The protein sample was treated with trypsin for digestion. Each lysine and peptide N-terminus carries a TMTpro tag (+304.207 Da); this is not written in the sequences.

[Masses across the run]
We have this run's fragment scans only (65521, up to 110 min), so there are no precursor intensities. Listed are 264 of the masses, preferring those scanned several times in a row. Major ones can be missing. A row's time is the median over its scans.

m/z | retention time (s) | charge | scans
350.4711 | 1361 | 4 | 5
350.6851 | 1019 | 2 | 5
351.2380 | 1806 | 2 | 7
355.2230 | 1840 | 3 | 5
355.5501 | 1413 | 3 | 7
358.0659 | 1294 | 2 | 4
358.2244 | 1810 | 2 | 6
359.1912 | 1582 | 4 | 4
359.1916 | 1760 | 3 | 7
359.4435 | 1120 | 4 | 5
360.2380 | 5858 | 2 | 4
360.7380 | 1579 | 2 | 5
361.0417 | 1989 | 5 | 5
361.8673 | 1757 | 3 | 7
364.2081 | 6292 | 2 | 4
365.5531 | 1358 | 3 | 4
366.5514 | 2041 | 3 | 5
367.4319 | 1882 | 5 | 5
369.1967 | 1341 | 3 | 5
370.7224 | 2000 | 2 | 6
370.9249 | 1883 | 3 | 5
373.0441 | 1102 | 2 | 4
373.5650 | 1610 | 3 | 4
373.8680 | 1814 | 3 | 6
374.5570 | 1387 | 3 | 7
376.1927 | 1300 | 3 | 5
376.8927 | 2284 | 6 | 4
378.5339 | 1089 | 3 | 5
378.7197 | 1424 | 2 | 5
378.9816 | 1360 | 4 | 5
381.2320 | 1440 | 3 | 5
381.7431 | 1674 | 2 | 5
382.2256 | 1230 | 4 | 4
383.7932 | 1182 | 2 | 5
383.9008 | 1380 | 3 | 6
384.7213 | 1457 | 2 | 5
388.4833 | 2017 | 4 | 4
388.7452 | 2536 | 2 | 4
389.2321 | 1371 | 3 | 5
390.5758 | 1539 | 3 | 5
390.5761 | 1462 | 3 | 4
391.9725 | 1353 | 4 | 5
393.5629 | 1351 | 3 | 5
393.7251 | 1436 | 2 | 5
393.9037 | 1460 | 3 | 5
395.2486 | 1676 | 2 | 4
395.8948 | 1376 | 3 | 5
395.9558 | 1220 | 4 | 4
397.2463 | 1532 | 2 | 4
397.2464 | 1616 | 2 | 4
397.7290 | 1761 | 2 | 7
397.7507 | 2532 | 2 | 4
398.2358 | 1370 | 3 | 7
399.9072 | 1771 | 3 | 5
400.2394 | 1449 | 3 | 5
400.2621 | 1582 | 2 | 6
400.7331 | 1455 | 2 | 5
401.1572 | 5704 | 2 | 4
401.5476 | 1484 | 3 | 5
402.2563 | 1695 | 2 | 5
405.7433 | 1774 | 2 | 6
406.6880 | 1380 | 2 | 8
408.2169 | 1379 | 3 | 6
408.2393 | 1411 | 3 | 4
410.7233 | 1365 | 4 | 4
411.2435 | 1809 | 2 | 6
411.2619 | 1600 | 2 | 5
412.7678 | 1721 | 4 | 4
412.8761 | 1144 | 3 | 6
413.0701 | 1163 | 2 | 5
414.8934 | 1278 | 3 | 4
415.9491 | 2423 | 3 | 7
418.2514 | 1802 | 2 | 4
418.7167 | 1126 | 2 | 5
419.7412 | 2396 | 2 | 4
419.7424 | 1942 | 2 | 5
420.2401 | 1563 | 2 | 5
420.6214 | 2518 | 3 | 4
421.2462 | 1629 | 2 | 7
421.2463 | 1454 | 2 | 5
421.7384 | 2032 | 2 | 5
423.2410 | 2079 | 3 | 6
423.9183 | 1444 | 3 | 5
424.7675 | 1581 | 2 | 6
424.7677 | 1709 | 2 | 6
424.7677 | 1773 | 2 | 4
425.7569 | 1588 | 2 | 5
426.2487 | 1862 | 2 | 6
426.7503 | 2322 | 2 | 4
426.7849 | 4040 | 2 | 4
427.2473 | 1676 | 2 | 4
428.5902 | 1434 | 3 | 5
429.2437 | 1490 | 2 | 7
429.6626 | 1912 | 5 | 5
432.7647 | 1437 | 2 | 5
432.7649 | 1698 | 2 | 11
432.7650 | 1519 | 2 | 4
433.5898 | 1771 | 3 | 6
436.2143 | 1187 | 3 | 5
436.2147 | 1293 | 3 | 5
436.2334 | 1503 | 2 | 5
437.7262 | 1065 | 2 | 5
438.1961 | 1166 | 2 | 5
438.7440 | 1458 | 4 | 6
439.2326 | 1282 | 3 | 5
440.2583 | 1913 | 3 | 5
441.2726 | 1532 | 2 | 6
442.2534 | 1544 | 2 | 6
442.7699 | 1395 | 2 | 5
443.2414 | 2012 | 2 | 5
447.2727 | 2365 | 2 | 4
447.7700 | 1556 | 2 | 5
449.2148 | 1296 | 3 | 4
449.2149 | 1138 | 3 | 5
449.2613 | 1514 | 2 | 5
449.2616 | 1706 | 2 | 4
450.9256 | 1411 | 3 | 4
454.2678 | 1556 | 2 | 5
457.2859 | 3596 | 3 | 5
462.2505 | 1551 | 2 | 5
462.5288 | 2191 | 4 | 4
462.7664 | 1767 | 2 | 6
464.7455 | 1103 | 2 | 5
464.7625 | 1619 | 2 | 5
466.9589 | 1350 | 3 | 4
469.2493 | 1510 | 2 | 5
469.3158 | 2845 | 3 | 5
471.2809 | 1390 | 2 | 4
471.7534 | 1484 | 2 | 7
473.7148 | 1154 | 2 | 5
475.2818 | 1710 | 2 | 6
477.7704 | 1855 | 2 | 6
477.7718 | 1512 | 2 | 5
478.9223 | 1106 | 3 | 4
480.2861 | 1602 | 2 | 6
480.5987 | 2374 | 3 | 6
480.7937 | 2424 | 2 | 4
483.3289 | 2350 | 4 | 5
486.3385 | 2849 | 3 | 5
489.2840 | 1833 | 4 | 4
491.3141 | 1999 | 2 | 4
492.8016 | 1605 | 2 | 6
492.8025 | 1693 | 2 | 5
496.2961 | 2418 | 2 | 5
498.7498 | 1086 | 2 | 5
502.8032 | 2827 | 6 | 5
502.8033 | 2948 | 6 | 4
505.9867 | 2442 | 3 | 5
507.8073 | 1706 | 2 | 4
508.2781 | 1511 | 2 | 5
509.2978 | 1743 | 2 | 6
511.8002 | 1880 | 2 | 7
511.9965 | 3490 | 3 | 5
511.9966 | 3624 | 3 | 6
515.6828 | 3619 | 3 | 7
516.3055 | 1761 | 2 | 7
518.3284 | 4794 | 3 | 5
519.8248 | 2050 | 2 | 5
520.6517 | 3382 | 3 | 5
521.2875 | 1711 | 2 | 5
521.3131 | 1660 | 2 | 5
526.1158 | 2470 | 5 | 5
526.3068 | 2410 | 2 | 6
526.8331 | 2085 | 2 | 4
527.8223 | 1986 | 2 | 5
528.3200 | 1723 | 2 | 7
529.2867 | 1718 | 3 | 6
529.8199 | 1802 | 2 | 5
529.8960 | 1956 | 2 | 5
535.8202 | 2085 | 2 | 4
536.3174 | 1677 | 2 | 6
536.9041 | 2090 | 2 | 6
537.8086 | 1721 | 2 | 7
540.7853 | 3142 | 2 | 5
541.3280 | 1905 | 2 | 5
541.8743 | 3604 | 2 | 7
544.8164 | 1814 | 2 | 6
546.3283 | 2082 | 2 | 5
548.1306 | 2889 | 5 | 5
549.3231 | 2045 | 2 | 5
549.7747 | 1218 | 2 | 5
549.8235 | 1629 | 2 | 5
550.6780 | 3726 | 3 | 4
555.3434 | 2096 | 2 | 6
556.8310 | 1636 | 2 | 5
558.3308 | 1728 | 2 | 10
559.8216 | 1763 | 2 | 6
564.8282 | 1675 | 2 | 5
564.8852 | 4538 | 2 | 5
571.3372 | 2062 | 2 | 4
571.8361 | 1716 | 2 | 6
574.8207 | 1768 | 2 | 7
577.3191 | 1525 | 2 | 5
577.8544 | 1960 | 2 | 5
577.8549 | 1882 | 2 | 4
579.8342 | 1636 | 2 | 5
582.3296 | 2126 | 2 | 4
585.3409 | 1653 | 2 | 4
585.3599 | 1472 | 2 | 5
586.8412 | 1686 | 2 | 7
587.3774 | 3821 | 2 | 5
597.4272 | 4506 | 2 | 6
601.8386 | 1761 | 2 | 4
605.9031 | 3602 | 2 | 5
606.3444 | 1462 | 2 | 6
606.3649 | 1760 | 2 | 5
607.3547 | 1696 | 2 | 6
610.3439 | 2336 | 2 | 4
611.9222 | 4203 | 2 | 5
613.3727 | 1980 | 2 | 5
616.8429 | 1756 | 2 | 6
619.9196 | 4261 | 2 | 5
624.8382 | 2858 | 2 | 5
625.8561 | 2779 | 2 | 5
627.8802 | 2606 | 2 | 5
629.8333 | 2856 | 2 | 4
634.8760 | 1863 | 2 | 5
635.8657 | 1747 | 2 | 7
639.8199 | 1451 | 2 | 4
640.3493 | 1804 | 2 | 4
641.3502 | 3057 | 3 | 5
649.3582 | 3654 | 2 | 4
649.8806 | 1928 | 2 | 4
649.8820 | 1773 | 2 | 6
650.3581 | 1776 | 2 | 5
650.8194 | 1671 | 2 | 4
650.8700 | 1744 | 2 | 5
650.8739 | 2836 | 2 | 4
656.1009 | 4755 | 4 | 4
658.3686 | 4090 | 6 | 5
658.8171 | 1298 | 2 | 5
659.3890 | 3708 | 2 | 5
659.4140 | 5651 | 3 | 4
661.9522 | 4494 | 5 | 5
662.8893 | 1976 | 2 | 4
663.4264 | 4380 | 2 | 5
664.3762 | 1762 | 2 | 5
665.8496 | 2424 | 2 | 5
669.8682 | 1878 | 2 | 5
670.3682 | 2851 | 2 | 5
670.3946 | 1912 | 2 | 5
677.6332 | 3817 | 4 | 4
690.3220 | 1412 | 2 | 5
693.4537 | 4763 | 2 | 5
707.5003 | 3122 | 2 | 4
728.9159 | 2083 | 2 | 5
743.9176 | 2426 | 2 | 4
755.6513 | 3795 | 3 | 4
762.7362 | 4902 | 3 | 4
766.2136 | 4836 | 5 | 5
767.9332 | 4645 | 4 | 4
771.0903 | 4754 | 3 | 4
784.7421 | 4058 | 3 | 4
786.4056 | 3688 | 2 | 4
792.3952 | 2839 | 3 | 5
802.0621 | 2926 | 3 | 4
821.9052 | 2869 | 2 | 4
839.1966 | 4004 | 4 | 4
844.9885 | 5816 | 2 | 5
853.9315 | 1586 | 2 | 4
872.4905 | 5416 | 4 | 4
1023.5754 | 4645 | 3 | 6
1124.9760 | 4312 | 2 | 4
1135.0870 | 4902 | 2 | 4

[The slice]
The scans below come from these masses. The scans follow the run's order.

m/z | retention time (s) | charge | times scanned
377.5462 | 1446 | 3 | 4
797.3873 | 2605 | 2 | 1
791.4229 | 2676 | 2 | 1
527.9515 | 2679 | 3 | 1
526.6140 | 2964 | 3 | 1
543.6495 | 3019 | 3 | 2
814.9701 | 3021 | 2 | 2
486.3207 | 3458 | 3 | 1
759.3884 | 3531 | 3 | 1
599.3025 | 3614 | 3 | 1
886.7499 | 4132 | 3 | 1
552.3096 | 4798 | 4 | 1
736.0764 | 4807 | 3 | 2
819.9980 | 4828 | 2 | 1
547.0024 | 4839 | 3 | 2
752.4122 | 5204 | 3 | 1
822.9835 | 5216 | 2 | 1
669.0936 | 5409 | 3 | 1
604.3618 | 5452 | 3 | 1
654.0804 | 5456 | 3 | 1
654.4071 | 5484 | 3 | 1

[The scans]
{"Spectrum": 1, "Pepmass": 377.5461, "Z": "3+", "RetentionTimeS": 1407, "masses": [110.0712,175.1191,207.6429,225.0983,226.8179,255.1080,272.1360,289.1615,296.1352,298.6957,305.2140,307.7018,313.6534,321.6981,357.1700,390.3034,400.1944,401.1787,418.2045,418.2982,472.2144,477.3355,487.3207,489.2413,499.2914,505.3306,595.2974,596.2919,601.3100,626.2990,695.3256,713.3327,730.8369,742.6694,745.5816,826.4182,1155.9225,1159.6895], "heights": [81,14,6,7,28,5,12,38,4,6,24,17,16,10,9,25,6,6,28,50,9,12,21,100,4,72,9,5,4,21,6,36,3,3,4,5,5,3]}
Peaks accounted for: {"110.0712": "imm H", "175.1191": "y1+", "225.0983": "int SH", "272.1360": "y2-NH3+", "289.1615": "y2+", "296.1352": "int SHA", "305.2140": "tag ion", "313.6534": "y5++", "321.6981": "b3++", "357.1700": "y6++", "390.3034": "a1+", "400.1944": "y3-H2O+", "401.1787": "y3-NH3+", "418.2045": "y3+", "418.2982": "b1+", "472.2144": "y4-NH3+", "477.3355": "a2+", "487.3207": "b2-H2O+", "489.2413": "y4+", "505.3306": "b2+", "626.2990": "y5+", "695.3256": "y6-H2O+", "713.3327": "y6+"}
Sequence: ISHAENR - confident, 99%

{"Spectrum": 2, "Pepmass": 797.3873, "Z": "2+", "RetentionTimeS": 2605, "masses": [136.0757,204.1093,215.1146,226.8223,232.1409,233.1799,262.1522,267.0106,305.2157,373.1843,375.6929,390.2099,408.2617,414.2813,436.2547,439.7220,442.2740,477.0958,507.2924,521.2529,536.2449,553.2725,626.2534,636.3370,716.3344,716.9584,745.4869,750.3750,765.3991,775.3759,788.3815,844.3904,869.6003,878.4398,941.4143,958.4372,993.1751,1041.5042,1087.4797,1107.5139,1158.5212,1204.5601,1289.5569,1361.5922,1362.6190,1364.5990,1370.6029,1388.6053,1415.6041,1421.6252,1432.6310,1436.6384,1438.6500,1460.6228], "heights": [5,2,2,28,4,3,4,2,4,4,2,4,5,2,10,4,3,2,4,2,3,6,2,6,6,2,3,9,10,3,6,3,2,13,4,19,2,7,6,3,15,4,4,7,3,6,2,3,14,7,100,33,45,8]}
Peaks accounted for: {"136.0757": "imm Y", "215.1146": "y2-NH3+", "232.1409": "y2+", "305.2157": "tag ion", "373.1843": "y4-NH3+", "390.2099": "y4+", "408.2617": "a1+", "436.2547": "b1+", "507.2924": "b2+", "536.2449": "y5-NH3+", "553.2725": "y5+", "636.3370": "b3+", "716.3344": "y6+", "750.3750": "b4+", "788.3815": "precursor-H2O++", "844.3904": "y7+", "878.4398": "b5+", "941.4143": "y8-NH3+", "958.4372": "y8+", "1041.5042": "b6+", "1087.4797": "y9+", "1158.5212": "y10+", "1204.5601": "b7+", "1362.6190": "b9+"}
Sequence: MAENQYYGTGR - confident, 99%

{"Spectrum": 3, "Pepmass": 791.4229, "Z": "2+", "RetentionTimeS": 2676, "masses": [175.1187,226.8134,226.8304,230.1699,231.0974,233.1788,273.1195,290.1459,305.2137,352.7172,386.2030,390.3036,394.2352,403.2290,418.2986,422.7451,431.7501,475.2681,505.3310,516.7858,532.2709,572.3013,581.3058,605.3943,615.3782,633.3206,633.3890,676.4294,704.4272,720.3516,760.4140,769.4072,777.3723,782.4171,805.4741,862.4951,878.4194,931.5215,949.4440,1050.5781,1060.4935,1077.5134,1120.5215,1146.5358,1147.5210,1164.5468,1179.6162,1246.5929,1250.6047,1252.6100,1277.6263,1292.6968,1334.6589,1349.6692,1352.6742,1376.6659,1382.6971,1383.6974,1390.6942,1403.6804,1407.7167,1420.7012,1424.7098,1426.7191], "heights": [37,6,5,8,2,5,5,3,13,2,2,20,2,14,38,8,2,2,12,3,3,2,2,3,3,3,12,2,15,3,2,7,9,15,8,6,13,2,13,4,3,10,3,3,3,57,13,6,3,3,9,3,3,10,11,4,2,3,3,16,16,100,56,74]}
Peaks accounted for: {"175.1187": "y1+", "231.0974": "int TE", "273.1195": "y2-NH3+", "290.1459": "y2+", "305.2137": "tag ion", "386.2030": "y3-NH3+", "390.3036": "a1+", "403.2290": "y3+", "418.2986": "b1+", "505.3310": "b2+", "532.2709": "y4+", "605.3943": "a3+", "615.3782": "b3-H2O+", "633.3206": "y5+", "633.3890": "b3+", "676.4294": "a4+", "704.4272": "b4+", "720.3516": "y6+", "777.3723": "y7+", "782.4171": "precursor-H2O++", "805.4741": "b5+", "862.4951": "b6+", "878.4194": "y8+", "931.5215": "b7-H2O+", "1050.5781": "b8+", "1060.4935": "y10-NH3+", "1077.5134": "y10+", "1146.5358": "y11-H2O+", "1147.5210": "y11-NH3+", "1164.5468": "y11+", "1179.6162": "b9+", "1292.6968": "b10+", "1390.6942": "b11-NH3+", "1407.7167": "b11+"}
Sequence: ISQATGSTEIDR - confident, 99%

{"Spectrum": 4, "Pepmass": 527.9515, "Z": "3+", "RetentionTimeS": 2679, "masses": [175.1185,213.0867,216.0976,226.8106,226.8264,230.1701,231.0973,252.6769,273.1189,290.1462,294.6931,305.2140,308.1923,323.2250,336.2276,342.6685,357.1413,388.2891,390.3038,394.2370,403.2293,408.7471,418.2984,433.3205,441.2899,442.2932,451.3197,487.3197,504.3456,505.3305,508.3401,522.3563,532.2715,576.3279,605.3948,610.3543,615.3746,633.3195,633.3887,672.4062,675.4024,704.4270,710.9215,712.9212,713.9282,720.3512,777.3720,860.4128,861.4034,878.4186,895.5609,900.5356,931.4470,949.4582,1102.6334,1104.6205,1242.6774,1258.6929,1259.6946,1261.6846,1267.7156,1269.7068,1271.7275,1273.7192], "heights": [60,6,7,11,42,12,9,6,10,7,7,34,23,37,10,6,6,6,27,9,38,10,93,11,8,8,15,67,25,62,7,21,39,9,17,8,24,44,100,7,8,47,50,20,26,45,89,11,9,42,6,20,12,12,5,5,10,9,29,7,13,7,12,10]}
Same neutral mass as scan 3, in a different charge state and at about the same time. Recurring here: scan 3's y1+, y2+, y3+, y4+, y5+, y6+, y7+ and y8+.
Peaks accounted for: {"175.1185": "y1+", "213.0867": "int TE-H2O", "216.0976": "int SQ", "231.0973": "int TE", "273.1189": "y2-NH3+", "290.1462": "y2+", "305.2140": "tag ion", "390.3038": "a1+", "403.2293": "y3+", "418.2984": "b1+", "487.3197": "b2-H2O+", "505.3305": "b2+", "532.2715": "y4+", "605.3948": "a3+", "615.3746": "b3-H2O+", "633.3195": "y5+", "633.3887": "b3+", "704.4270": "b4+", "720.3512": "y6+", "777.3720": "y7+", "860.4128": "y8-H2O+", "878.4186": "y8+", "931.4470": "y9-H2O+", "949.4582": "y9+"}
Sequence: ISQATGSTEIDR - confident, 99%

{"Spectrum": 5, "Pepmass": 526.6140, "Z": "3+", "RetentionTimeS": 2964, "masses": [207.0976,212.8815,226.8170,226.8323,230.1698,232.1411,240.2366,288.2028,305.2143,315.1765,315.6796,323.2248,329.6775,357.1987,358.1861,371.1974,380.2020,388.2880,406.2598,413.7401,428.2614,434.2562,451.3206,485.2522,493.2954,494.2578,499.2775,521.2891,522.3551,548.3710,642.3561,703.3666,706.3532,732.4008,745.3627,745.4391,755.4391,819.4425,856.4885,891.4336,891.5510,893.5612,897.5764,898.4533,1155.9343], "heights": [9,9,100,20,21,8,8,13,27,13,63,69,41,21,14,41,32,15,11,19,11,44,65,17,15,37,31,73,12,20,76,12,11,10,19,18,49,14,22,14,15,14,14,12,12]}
Peaks accounted for: {"232.1411": "y2+", "305.2143": "tag ion", "315.1765": "y3-CH4SO+", "329.6775": "b3++", "371.1974": "b4-H2O++", "380.2020": "b4++", "406.2598": "a1+", "428.2614": "y4-CH4SO+", "434.2562": "b1+", "485.2522": "b6-H2O++", "493.2954": "a2+", "494.2578": "b6++", "521.2891": "b2+", "642.3561": "y6-CH4SO+", "706.3532": "y6+", "755.4391": "y7-CH4SO+", "819.4425": "y7+", "856.4885": "y8-CH4SO+"}
Sequence: ESHTIDVLM(+15.99)GR - confident, 99%

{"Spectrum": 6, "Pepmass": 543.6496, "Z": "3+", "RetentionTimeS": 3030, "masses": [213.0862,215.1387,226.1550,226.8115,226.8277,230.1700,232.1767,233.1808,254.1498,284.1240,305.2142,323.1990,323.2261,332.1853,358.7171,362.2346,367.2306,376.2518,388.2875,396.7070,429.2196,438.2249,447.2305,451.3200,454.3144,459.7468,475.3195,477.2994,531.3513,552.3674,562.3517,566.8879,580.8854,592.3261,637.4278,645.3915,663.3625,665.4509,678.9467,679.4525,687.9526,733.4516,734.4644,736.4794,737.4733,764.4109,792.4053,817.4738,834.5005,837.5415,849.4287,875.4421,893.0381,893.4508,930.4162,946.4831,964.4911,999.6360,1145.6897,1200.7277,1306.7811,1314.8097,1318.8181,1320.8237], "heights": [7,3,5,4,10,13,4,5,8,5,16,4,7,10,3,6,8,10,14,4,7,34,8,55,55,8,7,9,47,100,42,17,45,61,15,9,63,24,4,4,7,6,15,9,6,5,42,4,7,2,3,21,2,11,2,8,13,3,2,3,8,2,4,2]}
Peaks accounted for: {"215.1387": "int IT", "305.2142": "tag ion", "376.2518": "b1+", "451.3200": "y1+", "477.2994": "b2+", "552.3674": "y2+", "592.3261": "b3+", "663.3625": "b4+", "665.4509": "y3+", "764.4109": "a5+", "792.4053": "b5+", "837.5415": "y5+", "875.4421": "b6-H2O+", "893.4508": "b6+", "946.4831": "b7-H2O+", "964.4911": "b7+"}
Sequence: ATDAETAITK - confident, 99%

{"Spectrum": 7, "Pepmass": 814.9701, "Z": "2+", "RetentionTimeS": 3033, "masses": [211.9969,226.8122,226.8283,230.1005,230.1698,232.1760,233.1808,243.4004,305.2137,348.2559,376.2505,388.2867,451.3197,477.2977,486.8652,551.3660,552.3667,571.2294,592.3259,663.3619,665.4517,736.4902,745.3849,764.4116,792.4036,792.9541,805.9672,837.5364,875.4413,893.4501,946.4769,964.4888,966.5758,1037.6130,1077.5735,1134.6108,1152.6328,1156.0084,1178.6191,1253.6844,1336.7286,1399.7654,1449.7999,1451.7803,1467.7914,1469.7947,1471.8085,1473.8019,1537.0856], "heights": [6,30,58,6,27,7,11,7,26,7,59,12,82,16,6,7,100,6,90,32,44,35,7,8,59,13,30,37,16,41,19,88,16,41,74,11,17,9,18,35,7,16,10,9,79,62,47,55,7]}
Same neutral mass as scan 6, at another charge and at about the same time. Shared peaks include scan 6's b4+, b5+, b6+, b7+, y1+, y2+, y3+ and y5+.
Peaks accounted for: {"305.2137": "tag ion", "348.2559": "a1+", "376.2505": "b1+", "451.3197": "y1+", "477.2977": "b2+", "552.3667": "y2+", "592.3259": "b3+", "663.3619": "b4+", "665.4517": "y3+", "736.4902": "y4+", "764.4116": "a5+", "792.4036": "b5+", "805.9672": "precursor-H2O++", "837.5364": "y5+", "875.4413": "b6-H2O+", "893.4501": "b6+", "946.4769": "b7-H2O+", "964.4888": "b7+", "966.5758": "y6+", "1037.6130": "y7+", "1077.5735": "b8+", "1152.6328": "y8+", "1178.6191": "b9+", "1253.6844": "y9+"}
Sequence: ATDAETAITK - confident, 99%

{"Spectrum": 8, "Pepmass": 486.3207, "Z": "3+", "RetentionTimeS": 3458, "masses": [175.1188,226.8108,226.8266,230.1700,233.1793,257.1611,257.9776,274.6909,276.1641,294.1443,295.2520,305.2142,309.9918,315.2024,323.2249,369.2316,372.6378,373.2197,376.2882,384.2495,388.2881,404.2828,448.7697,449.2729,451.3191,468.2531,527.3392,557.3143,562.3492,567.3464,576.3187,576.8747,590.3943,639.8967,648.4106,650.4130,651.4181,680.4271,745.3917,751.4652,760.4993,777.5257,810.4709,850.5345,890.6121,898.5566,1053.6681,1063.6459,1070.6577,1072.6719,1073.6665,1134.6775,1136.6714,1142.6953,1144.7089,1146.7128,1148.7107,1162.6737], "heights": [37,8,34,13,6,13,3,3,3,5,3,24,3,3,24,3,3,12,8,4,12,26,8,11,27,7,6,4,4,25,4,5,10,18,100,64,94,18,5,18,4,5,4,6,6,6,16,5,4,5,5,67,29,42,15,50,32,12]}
Peaks accounted for: {"175.1188": "y1+", "305.2142": "tag ion", "376.2882": "a1+", "404.2828": "b1+", "527.3392": "y6++", "567.3464": "b2+", "590.3943": "y2-NH3+", "680.4271": "b3+", "751.4652": "b4+", "760.4993": "y4-NH3+", "777.5257": "y4+", "850.5345": "b5+", "890.6121": "y5+", "1053.6681": "y6+"}
Sequence: VYLAVKR - confident, 99%

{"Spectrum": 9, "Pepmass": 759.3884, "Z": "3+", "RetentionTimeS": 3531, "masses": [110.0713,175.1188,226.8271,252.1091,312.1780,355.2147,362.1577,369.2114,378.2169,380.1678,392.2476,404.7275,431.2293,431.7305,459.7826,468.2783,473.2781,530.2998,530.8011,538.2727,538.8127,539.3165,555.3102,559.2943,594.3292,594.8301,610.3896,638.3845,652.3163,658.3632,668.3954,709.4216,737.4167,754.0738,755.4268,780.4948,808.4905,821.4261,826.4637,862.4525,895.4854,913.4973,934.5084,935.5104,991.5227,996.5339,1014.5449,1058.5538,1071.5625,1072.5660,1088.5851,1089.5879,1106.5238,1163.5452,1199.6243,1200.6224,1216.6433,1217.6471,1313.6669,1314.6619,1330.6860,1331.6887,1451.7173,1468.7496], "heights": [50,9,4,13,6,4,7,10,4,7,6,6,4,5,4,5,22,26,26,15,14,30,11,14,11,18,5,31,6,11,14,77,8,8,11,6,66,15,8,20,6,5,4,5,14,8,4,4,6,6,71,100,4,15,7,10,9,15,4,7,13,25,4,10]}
Peaks accounted for: {"110.0713": "imm H", "175.1188": "y1+", "312.1780": "y2+", "431.7305": "y7++", "468.2783": "b1+", "538.2727": "y4+", "555.3102": "b2+", "652.3163": "y5+", "668.3954": "b3+", "737.4167": "b4-H2O+", "755.4268": "b4+", "826.4637": "b5+", "862.4525": "y7+", "895.4854": "b6-H2O+", "913.4973": "b6+", "996.5339": "b7-H2O+", "1014.5449": "b7+", "1106.5238": "y9+", "1163.5452": "y10+"}
Sequence: YSISASTVGDEPLNPEHR - confident, 99%
Probable second peptide in the scan: SFVAVHNQPGLYVGQQAR, charge 3, m/z 759.08; its peaks: b2+ 539.3165, y5+ 559.2943, b3+ 638.3845, y6+ 658.3632, b4+ 709.4216, b5+ 808.4905, y7+ 821.4261, y8+ 934.5084, y10+ 1088.5851, y11+ 1216.6433, y12+ 1330.6860

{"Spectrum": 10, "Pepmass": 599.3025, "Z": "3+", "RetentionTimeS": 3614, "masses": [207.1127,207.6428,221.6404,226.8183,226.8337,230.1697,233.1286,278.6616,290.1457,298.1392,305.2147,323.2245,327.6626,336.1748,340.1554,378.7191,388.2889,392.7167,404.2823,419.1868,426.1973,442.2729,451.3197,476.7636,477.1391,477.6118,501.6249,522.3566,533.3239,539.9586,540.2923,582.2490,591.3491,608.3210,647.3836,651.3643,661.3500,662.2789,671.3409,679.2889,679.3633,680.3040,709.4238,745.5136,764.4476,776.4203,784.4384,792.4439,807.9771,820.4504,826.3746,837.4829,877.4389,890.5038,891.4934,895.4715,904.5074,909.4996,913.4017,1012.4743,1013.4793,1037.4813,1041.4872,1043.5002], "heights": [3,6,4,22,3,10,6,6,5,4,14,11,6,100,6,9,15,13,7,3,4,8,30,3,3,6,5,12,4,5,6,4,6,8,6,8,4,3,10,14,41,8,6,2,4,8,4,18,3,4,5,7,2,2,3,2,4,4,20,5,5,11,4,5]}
Peaks accounted for: {"221.6404": "b1++", "278.6616": "b2++", "290.1457": "y2+", "305.2147": "tag ion", "327.6626": "b3-NH3++", "336.1748": "b3++", "340.1554": "y5++", "392.7167": "b4++", "419.1868": "y3+", "442.2729": "b1+", "476.7636": "b6-H2O++", "582.2490": "y4+", "662.2789": "y5-NH3+", "671.3409": "b3+", "826.3746": "y6+", "913.4017": "y7+", "1012.4743": "y8+", "1013.4793": "y8+ isotope"}
Sequence: HNDLVSFPYEDR - confident, 99%

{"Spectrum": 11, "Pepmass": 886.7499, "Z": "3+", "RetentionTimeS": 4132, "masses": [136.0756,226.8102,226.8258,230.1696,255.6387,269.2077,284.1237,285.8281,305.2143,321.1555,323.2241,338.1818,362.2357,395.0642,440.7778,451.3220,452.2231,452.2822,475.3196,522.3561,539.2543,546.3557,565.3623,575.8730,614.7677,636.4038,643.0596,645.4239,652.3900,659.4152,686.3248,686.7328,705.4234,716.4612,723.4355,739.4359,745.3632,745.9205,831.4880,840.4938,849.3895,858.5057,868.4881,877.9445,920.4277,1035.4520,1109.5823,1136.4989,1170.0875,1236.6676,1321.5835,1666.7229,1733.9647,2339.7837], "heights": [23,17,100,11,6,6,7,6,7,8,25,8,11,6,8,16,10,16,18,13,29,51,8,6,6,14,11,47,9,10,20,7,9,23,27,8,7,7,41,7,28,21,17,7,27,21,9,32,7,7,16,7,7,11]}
Peaks accounted for: {"136.0756": "imm Y", "305.2143": "tag ion", "321.1555": "y2-NH3+", "338.1818": "y2+", "362.2357": "b1+", "452.2231": "y3+", "475.3196": "b2+", "539.2543": "y4+", "546.3557": "b3+", "645.4239": "b4+", "686.3248": "y5+", "716.4612": "b5+", "831.4880": "b6+", "849.3895": "y6+", "920.4277": "y7+", "1035.4520": "y8+", "1109.5823": "b8+", "1136.4989": "y9+", "1321.5835": "y11+"}
Sequence: GIAVADYDNNGQTDAYFSNYR - confident, 99%

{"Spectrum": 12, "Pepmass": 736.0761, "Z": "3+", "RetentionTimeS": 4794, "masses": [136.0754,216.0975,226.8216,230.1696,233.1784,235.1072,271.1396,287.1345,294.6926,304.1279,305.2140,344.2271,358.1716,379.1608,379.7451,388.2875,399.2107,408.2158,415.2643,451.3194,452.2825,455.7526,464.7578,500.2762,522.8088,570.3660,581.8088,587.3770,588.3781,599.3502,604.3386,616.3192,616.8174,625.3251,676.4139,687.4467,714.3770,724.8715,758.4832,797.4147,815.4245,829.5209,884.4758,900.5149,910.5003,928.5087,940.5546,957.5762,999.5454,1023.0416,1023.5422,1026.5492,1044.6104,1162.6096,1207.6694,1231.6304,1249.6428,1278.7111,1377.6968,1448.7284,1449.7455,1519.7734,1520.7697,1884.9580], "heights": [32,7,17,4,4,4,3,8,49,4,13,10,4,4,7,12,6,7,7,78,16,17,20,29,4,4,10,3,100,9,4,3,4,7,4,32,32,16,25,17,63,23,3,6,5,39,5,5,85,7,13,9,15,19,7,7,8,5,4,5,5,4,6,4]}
Peaks accounted for: {"136.0754": "imm Y", "216.0975": "int SQ", "235.1072": "int AY", "271.1396": "int QAA", "287.1345": "int SQA", "294.6926": "y2++", "305.2140": "tag ion", "344.2271": "y3++", "358.1716": "int SQAA", "379.1608": "int YSQ", "379.7451": "y4++", "415.2643": "y5++", "451.3194": "y1+", "452.2825": "b1+", "522.8088": "y7++", "570.3660": "y2-H2O+", "588.3781": "y2+", "599.3502": "b2+", "604.3386": "y8++", "687.4467": "y3+", "714.3770": "b3+", "758.4832": "y4+", "797.4147": "b4-H2O+", "815.4245": "b4+", "829.5209": "y5+", "900.5149": "a5+", "910.5003": "b5-H2O+", "928.5087": "b5+", "940.5546": "y6-NH3+", "957.5762": "y6+", "999.5454": "b6+", "1044.6104": "y7+", "1162.6096": "b7+", "1207.6694": "y8+", "1231.6304": "b8-H2O+", "1249.6428": "b8+", "1278.7111": "y9+", "1377.6968": "b9+", "1448.7284": "b10+", "1519.7734": "b11+", "1520.7697": "b11+ isotope"}
Sequence: FFDTLAYSQAAVHK - confident, 99%

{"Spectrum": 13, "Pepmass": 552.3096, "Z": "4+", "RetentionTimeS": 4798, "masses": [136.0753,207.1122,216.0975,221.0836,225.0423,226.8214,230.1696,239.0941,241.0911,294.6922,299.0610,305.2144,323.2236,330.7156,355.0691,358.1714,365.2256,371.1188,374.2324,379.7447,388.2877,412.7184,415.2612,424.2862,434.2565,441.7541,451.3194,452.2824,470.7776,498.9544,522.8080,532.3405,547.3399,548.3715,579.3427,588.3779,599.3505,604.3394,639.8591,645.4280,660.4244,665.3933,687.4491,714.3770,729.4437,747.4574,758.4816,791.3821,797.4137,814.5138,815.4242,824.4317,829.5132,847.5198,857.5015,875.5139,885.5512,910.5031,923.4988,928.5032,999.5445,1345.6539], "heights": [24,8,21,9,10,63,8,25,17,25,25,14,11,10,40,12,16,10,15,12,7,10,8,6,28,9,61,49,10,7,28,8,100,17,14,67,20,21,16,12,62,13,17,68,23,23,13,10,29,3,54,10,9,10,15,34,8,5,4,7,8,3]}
The same neutral mass as scan 12, at another charge and at about the same time. Shared peaks include that scan's y2++, y3+, y4+, y4++, y5+, y5++, y7++ and y8++.
Peaks accounted for: {"136.0753": "imm Y", "216.0975": "int SQ", "294.6922": "y2++", "305.2144": "tag ion", "358.1714": "int SQAA", "379.7447": "y4++", "415.2612": "y5++", "424.2862": "a1+", "451.3194": "y1+", "452.2824": "b1+", "470.7776": "y6-NH3++", "522.8080": "y7++", "588.3779": "y2+", "599.3505": "b2+", "604.3394": "y8++", "639.8591": "y9++", "687.4491": "y3+", "714.3770": "b3+", "758.4816": "y4+", "797.4137": "b4-H2O+", "815.4242": "b4+", "829.5132": "y5+", "910.5031": "b5-H2O+", "928.5032": "b5+", "999.5445": "b6+"}
Sequence: FFDTLAYSQAAVHK - confident, 99%

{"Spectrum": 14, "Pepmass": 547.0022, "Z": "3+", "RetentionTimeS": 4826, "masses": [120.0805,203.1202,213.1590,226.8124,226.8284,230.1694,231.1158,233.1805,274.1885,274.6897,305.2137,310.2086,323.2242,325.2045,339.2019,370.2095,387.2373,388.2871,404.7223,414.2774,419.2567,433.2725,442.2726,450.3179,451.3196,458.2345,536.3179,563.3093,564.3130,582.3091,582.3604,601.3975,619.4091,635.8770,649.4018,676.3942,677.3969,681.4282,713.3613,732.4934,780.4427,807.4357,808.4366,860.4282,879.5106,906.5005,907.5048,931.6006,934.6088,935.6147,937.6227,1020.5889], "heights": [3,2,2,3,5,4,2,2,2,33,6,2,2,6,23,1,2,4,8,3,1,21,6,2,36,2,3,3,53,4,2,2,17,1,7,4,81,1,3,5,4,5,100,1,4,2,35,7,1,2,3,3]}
Peaks accounted for: {"203.1202": "int MV-CO", "213.1590": "int VL", "231.1158": "int MV", "274.6897": "y2++", "305.2137": "tag ion", "310.2086": "y3++", "433.2725": "b1+", "451.3196": "y1+", "536.3179": "a2+", "564.3130": "b2+", "601.3975": "y3-H2O+", "619.4091": "y3+", "649.4018": "a3+", "677.3969": "b3+", "732.4934": "y4+", "780.4427": "a4+", "808.4366": "b4+", "879.5106": "a5+", "907.5048": "b5+", "1020.5889": "b6+"}
Sequence: QMIMVLAPK - confident, 99%

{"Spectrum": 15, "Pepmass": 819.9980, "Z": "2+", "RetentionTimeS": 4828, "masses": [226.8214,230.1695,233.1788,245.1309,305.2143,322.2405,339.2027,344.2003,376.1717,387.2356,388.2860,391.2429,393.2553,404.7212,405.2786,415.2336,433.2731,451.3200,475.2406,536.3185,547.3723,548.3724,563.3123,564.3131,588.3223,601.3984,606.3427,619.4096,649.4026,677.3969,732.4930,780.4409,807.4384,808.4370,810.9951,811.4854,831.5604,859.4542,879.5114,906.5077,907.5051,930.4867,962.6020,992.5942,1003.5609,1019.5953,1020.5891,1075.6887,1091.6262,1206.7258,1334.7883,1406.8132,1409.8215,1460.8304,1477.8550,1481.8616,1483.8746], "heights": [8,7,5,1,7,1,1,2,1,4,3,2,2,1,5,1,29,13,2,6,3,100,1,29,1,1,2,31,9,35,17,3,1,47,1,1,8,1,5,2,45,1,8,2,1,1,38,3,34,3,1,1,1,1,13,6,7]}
The same neutral mass as scan 14, at another charge and at about the same time. The peaks in common include scan 14's b2+, b3+, b4+, b5+, b6+, y1+, y3+ and y4+.
Peaks accounted for: {"245.1309": "int MI", "305.2143": "tag ion", "344.2003": "int IMV", "376.1717": "int MIM", "405.2786": "a1+", "415.2336": "int MVLA", "433.2731": "b1+", "451.3200": "y1+", "475.2406": "int MIMV", "536.3185": "a2+", "548.3724": "y2+", "564.3131": "b2+", "601.3984": "y3-H2O+", "619.4096": "y3+", "649.4026": "a3+", "677.3969": "b3+", "732.4930": "y4+", "780.4409": "a4+", "808.4370": "b4+", "810.9951": "precursor-H2O++", "811.4854": "precursor-NH3++", "831.5604": "y5+", "879.5114": "a5+", "907.5051": "b5+", "962.6020": "y6+", "992.5942": "a6+", "1003.5609": "b6-NH3+", "1020.5891": "b6+", "1075.6887": "y7+", "1091.6262": "b7+", "1206.7258": "y8+"}
Sequence: QMIMVLAPK - confident, 99%

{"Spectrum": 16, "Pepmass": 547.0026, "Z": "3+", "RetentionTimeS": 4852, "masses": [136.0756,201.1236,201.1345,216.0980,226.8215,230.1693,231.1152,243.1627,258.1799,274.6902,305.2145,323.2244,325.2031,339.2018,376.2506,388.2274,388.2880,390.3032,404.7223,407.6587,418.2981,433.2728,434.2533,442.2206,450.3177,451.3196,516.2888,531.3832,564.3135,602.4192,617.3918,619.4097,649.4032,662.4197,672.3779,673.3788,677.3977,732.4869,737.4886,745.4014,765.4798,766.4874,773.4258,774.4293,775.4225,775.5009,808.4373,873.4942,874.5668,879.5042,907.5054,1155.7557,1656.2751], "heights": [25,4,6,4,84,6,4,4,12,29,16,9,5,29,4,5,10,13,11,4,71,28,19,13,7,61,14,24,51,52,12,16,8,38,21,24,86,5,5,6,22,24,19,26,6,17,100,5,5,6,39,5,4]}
Same precursor as scan 14 and at about the same time. The peaks in common include that scan's b2+, b3+, b4+, b5+, y1+, y2++, y3+ and y4+.
Peaks accounted for: {"274.6902": "y2++", "305.2145": "tag ion", "433.2728": "b1+", "451.3196": "y1+", "564.3135": "b2+", "619.4097": "y3+", "649.4032": "a3+", "677.3977": "b3+", "732.4869": "y4+", "808.4373": "b4+", "907.5054": "b5+"}
Sequence: QMIMVLAPK - confident, 99%
Probable second peptide in the scan: LIAYVTGVQNVR, charge 3, m/z 546.33; its peaks: y3+ 388.2274, y4+ 516.2888, b2+ 531.3832, b3+ 602.4192, y6+ 672.3779, b4+ 765.4798, y7+ 773.4258

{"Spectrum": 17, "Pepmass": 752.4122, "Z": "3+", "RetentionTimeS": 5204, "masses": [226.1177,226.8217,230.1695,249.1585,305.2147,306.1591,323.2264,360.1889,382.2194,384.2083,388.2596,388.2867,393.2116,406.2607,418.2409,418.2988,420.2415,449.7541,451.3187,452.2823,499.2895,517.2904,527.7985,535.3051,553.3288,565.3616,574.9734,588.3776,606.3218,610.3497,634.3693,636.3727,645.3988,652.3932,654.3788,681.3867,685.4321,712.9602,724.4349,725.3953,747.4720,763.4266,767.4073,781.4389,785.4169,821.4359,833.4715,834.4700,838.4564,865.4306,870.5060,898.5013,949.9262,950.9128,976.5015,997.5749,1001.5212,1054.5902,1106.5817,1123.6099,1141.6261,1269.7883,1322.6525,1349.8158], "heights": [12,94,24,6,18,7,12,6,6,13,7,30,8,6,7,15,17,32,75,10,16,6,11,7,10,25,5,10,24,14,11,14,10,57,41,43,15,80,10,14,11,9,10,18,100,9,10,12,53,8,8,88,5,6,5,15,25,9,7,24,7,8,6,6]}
Peaks accounted for: {"305.2147": "tag ion", "382.2194": "y4-H2O++", "451.3187": "y1+", "452.2823": "b1+", "553.3288": "b2+", "565.3616": "y2+", "636.3727": "b3-H2O+", "652.3932": "y3+", "654.3788": "b3+", "763.4266": "y4-H2O+", "767.4073": "b4-H2O+", "781.4389": "y4+", "785.4169": "b4+", "821.4359": "y5-NH3+", "838.4564": "y5+", "870.5060": "a5+", "898.5013": "b5+", "997.5749": "b6+", "1001.5212": "y6+", "1054.5902": "b7+", "1123.6099": "b8-H2O+", "1141.6261": "b8+"}
Sequence: FTTMIVGSLYGESNK - confident, 99%

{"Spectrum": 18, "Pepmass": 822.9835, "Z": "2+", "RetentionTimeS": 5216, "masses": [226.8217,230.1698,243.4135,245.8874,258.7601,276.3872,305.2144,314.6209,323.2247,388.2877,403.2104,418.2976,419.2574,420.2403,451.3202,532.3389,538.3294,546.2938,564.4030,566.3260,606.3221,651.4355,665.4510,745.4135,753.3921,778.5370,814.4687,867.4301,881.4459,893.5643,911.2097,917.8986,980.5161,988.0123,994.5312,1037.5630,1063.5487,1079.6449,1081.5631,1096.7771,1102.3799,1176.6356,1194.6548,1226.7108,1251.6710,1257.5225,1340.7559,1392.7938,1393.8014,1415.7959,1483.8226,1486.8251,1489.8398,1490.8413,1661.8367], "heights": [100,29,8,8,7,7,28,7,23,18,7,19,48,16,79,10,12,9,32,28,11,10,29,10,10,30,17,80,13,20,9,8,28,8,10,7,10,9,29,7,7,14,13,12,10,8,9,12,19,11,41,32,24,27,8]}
Peaks accounted for: {"305.2144": "tag ion", "419.2574": "b1+", "451.3202": "y1+", "538.3294": "a2+", "564.4030": "y2+", "566.3260": "b2+", "665.4510": "y3+", "778.5370": "y4+", "814.4687": "precursor-NH3++", "867.4301": "b4+", "893.5643": "y5+", "980.5161": "b5+", "1063.5487": "b6-H2O+", "1079.6449": "y6+", "1081.5631": "b6+", "1176.6356": "b7-H2O+", "1194.6548": "b7+", "1226.7108": "y7+"}
Sequence: NFWDLTLK - confident, 99%

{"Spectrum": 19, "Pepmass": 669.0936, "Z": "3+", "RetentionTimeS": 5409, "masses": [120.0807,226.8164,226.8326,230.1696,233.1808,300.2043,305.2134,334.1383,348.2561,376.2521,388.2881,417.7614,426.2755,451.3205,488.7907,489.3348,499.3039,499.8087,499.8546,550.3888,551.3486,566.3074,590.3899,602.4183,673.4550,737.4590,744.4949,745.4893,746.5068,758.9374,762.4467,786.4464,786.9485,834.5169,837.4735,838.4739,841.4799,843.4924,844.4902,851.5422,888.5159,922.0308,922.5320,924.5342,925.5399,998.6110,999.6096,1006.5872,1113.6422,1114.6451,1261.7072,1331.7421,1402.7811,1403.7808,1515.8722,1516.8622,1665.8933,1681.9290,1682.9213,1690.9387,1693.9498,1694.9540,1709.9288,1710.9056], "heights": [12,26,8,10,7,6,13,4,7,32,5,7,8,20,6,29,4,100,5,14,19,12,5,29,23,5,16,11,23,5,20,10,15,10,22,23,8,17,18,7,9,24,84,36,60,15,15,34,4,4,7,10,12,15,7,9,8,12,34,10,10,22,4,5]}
Peaks accounted for: {"120.0807": "imm F", "305.2134": "tag ion", "451.3205": "y1+", "550.3888": "y2+", "551.3486": "b2+", "746.5068": "y4+", "762.4467": "b4+"}
Sequence: FVPNITIGIPVVK - fairly confident, 90%
Probable second peptide in the scan: ALLAAFDFPFRK, charge 3, m/z 668.74; its peaks: b2+ 489.3348, b3+ 602.4183, b4+ 673.4550, b5+ 744.4949, y4+ 851.5422, y5+ 998.6110, b7+ 1006.5872, y6+ 1113.6422, y8+ 1331.7421, y9+ 1402.7811, y10+ 1515.8722

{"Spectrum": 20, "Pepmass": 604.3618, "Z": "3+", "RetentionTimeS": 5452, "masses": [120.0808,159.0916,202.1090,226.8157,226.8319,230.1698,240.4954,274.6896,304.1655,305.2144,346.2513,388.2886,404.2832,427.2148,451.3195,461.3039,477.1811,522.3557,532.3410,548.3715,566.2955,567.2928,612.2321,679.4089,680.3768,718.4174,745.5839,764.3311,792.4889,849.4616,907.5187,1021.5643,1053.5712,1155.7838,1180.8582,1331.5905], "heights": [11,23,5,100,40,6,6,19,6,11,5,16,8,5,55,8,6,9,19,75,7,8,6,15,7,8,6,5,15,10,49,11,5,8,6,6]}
Peaks accounted for: {"120.0808": "imm F", "159.0916": "imm W", "274.6896": "y2++", "305.2144": "tag ion", "404.2832": "b1+", "451.3195": "y1+", "461.3039": "b2+", "532.3410": "b3+", "548.3715": "y2+", "679.4089": "b4+", "792.4889": "b5+", "907.5187": "b6+"}
Sequence: VGAFLDWGLPK - confident, 99%

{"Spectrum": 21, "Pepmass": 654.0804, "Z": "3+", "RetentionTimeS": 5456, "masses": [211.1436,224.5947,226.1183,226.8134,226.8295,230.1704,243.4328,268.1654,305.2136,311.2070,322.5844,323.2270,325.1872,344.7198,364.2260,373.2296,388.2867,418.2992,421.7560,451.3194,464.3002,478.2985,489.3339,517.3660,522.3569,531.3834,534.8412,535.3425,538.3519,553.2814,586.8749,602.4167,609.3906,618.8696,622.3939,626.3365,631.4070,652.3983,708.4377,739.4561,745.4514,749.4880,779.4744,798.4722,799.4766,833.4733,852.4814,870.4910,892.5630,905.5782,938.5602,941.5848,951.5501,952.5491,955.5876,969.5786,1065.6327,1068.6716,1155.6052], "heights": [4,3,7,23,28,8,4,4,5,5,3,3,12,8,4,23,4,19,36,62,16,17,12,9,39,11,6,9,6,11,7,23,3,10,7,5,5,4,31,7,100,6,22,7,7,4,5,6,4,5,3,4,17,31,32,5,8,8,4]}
Peaks accounted for: {"211.1436": "int PL", "268.1654": "int GPL", "305.2136": "tag ion", "325.1872": "int GGPL", "418.2992": "b1+", "451.3194": "y1+", "517.3660": "b2+", "522.3569": "y2+", "631.4070": "b3+", "708.4377": "y3+", "745.4514": "b5+", "779.4744": "y4+", "892.5630": "y5+", "938.5602": "b7-NH3+", "955.5876": "b7+", "1068.6716": "b8+"}
Sequence: IVNGGPLLLAWAK - confident, 99%

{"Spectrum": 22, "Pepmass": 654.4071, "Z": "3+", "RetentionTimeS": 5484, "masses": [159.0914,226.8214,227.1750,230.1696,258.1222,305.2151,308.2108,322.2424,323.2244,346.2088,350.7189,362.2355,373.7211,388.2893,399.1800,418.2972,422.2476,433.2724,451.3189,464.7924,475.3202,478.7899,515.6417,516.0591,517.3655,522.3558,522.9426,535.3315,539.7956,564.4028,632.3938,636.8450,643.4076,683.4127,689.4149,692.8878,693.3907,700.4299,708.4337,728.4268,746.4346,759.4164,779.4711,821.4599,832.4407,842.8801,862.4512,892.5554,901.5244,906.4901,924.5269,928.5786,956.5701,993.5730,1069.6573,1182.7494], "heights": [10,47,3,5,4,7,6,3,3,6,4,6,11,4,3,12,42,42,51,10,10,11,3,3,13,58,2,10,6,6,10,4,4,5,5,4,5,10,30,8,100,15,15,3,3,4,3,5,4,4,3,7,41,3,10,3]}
Against scan 21, the neutral mass is about 0.98 Da heavier. Recurring here: scan 21's b1+, b2+, y1+, y2+, y3+, y4+ and y5+. Shifted by that mass: scan 21's b3+ to 632.3938, b5+ to 746.4346, b7+ to 956.5701, b8+ to 1069.6573.
Peaks accounted for: {"159.0914": "imm W", "227.1750": "int LL", "258.1222": "int AW", "305.2151": "tag ion", "346.2088": "y3-NH3++", "418.2972": "b1+", "451.3189": "y1+", "517.3655": "b2+", "522.3558": "y2+", "632.3938": "b3+", "689.4149": "b4+", "708.4337": "y3+", "728.4268": "b5-H2O+", "746.4346": "b5+", "779.4711": "y4+", "892.5554": "y5+", "928.5786": "a7+", "956.5701": "b7+", "1069.6573": "b8+", "1182.7494": "b9+"}
Sequence: IVN(+0.98)GGPLLLAWAK - confident, 99%

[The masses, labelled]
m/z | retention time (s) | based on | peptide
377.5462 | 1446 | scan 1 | ISHAENR
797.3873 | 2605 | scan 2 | MAENQYYGTGR
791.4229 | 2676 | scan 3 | ISQATGSTEIDR
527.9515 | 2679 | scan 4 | ISQATGSTEIDR
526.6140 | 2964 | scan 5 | ESHTIDVLM(+15.99)GR
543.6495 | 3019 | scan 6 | ATDAETAITK
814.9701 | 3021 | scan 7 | ATDAETAITK
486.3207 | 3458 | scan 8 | VYLAVKR
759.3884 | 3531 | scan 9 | YSISASTVGDEPLNPEHR
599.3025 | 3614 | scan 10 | HNDLVSFPYEDR
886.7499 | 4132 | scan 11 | GIAVADYDNNGQTDAYFSNYR
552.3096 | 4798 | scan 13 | FFDTLAYSQAAVHK
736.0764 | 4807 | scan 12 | FFDTLAYSQAAVHK
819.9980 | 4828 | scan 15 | QMIMVLAPK
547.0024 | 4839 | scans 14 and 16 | QMIMVLAPK
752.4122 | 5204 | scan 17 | FTTMIVGSLYGESNK
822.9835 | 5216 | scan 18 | NFWDLTLK
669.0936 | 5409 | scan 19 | FVPNITIGIPVVK
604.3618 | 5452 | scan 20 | VGAFLDWGLPK
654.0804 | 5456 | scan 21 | IVNGGPLLLAWAK
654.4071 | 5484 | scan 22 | IVN(+0.98)GGPLLLAWAK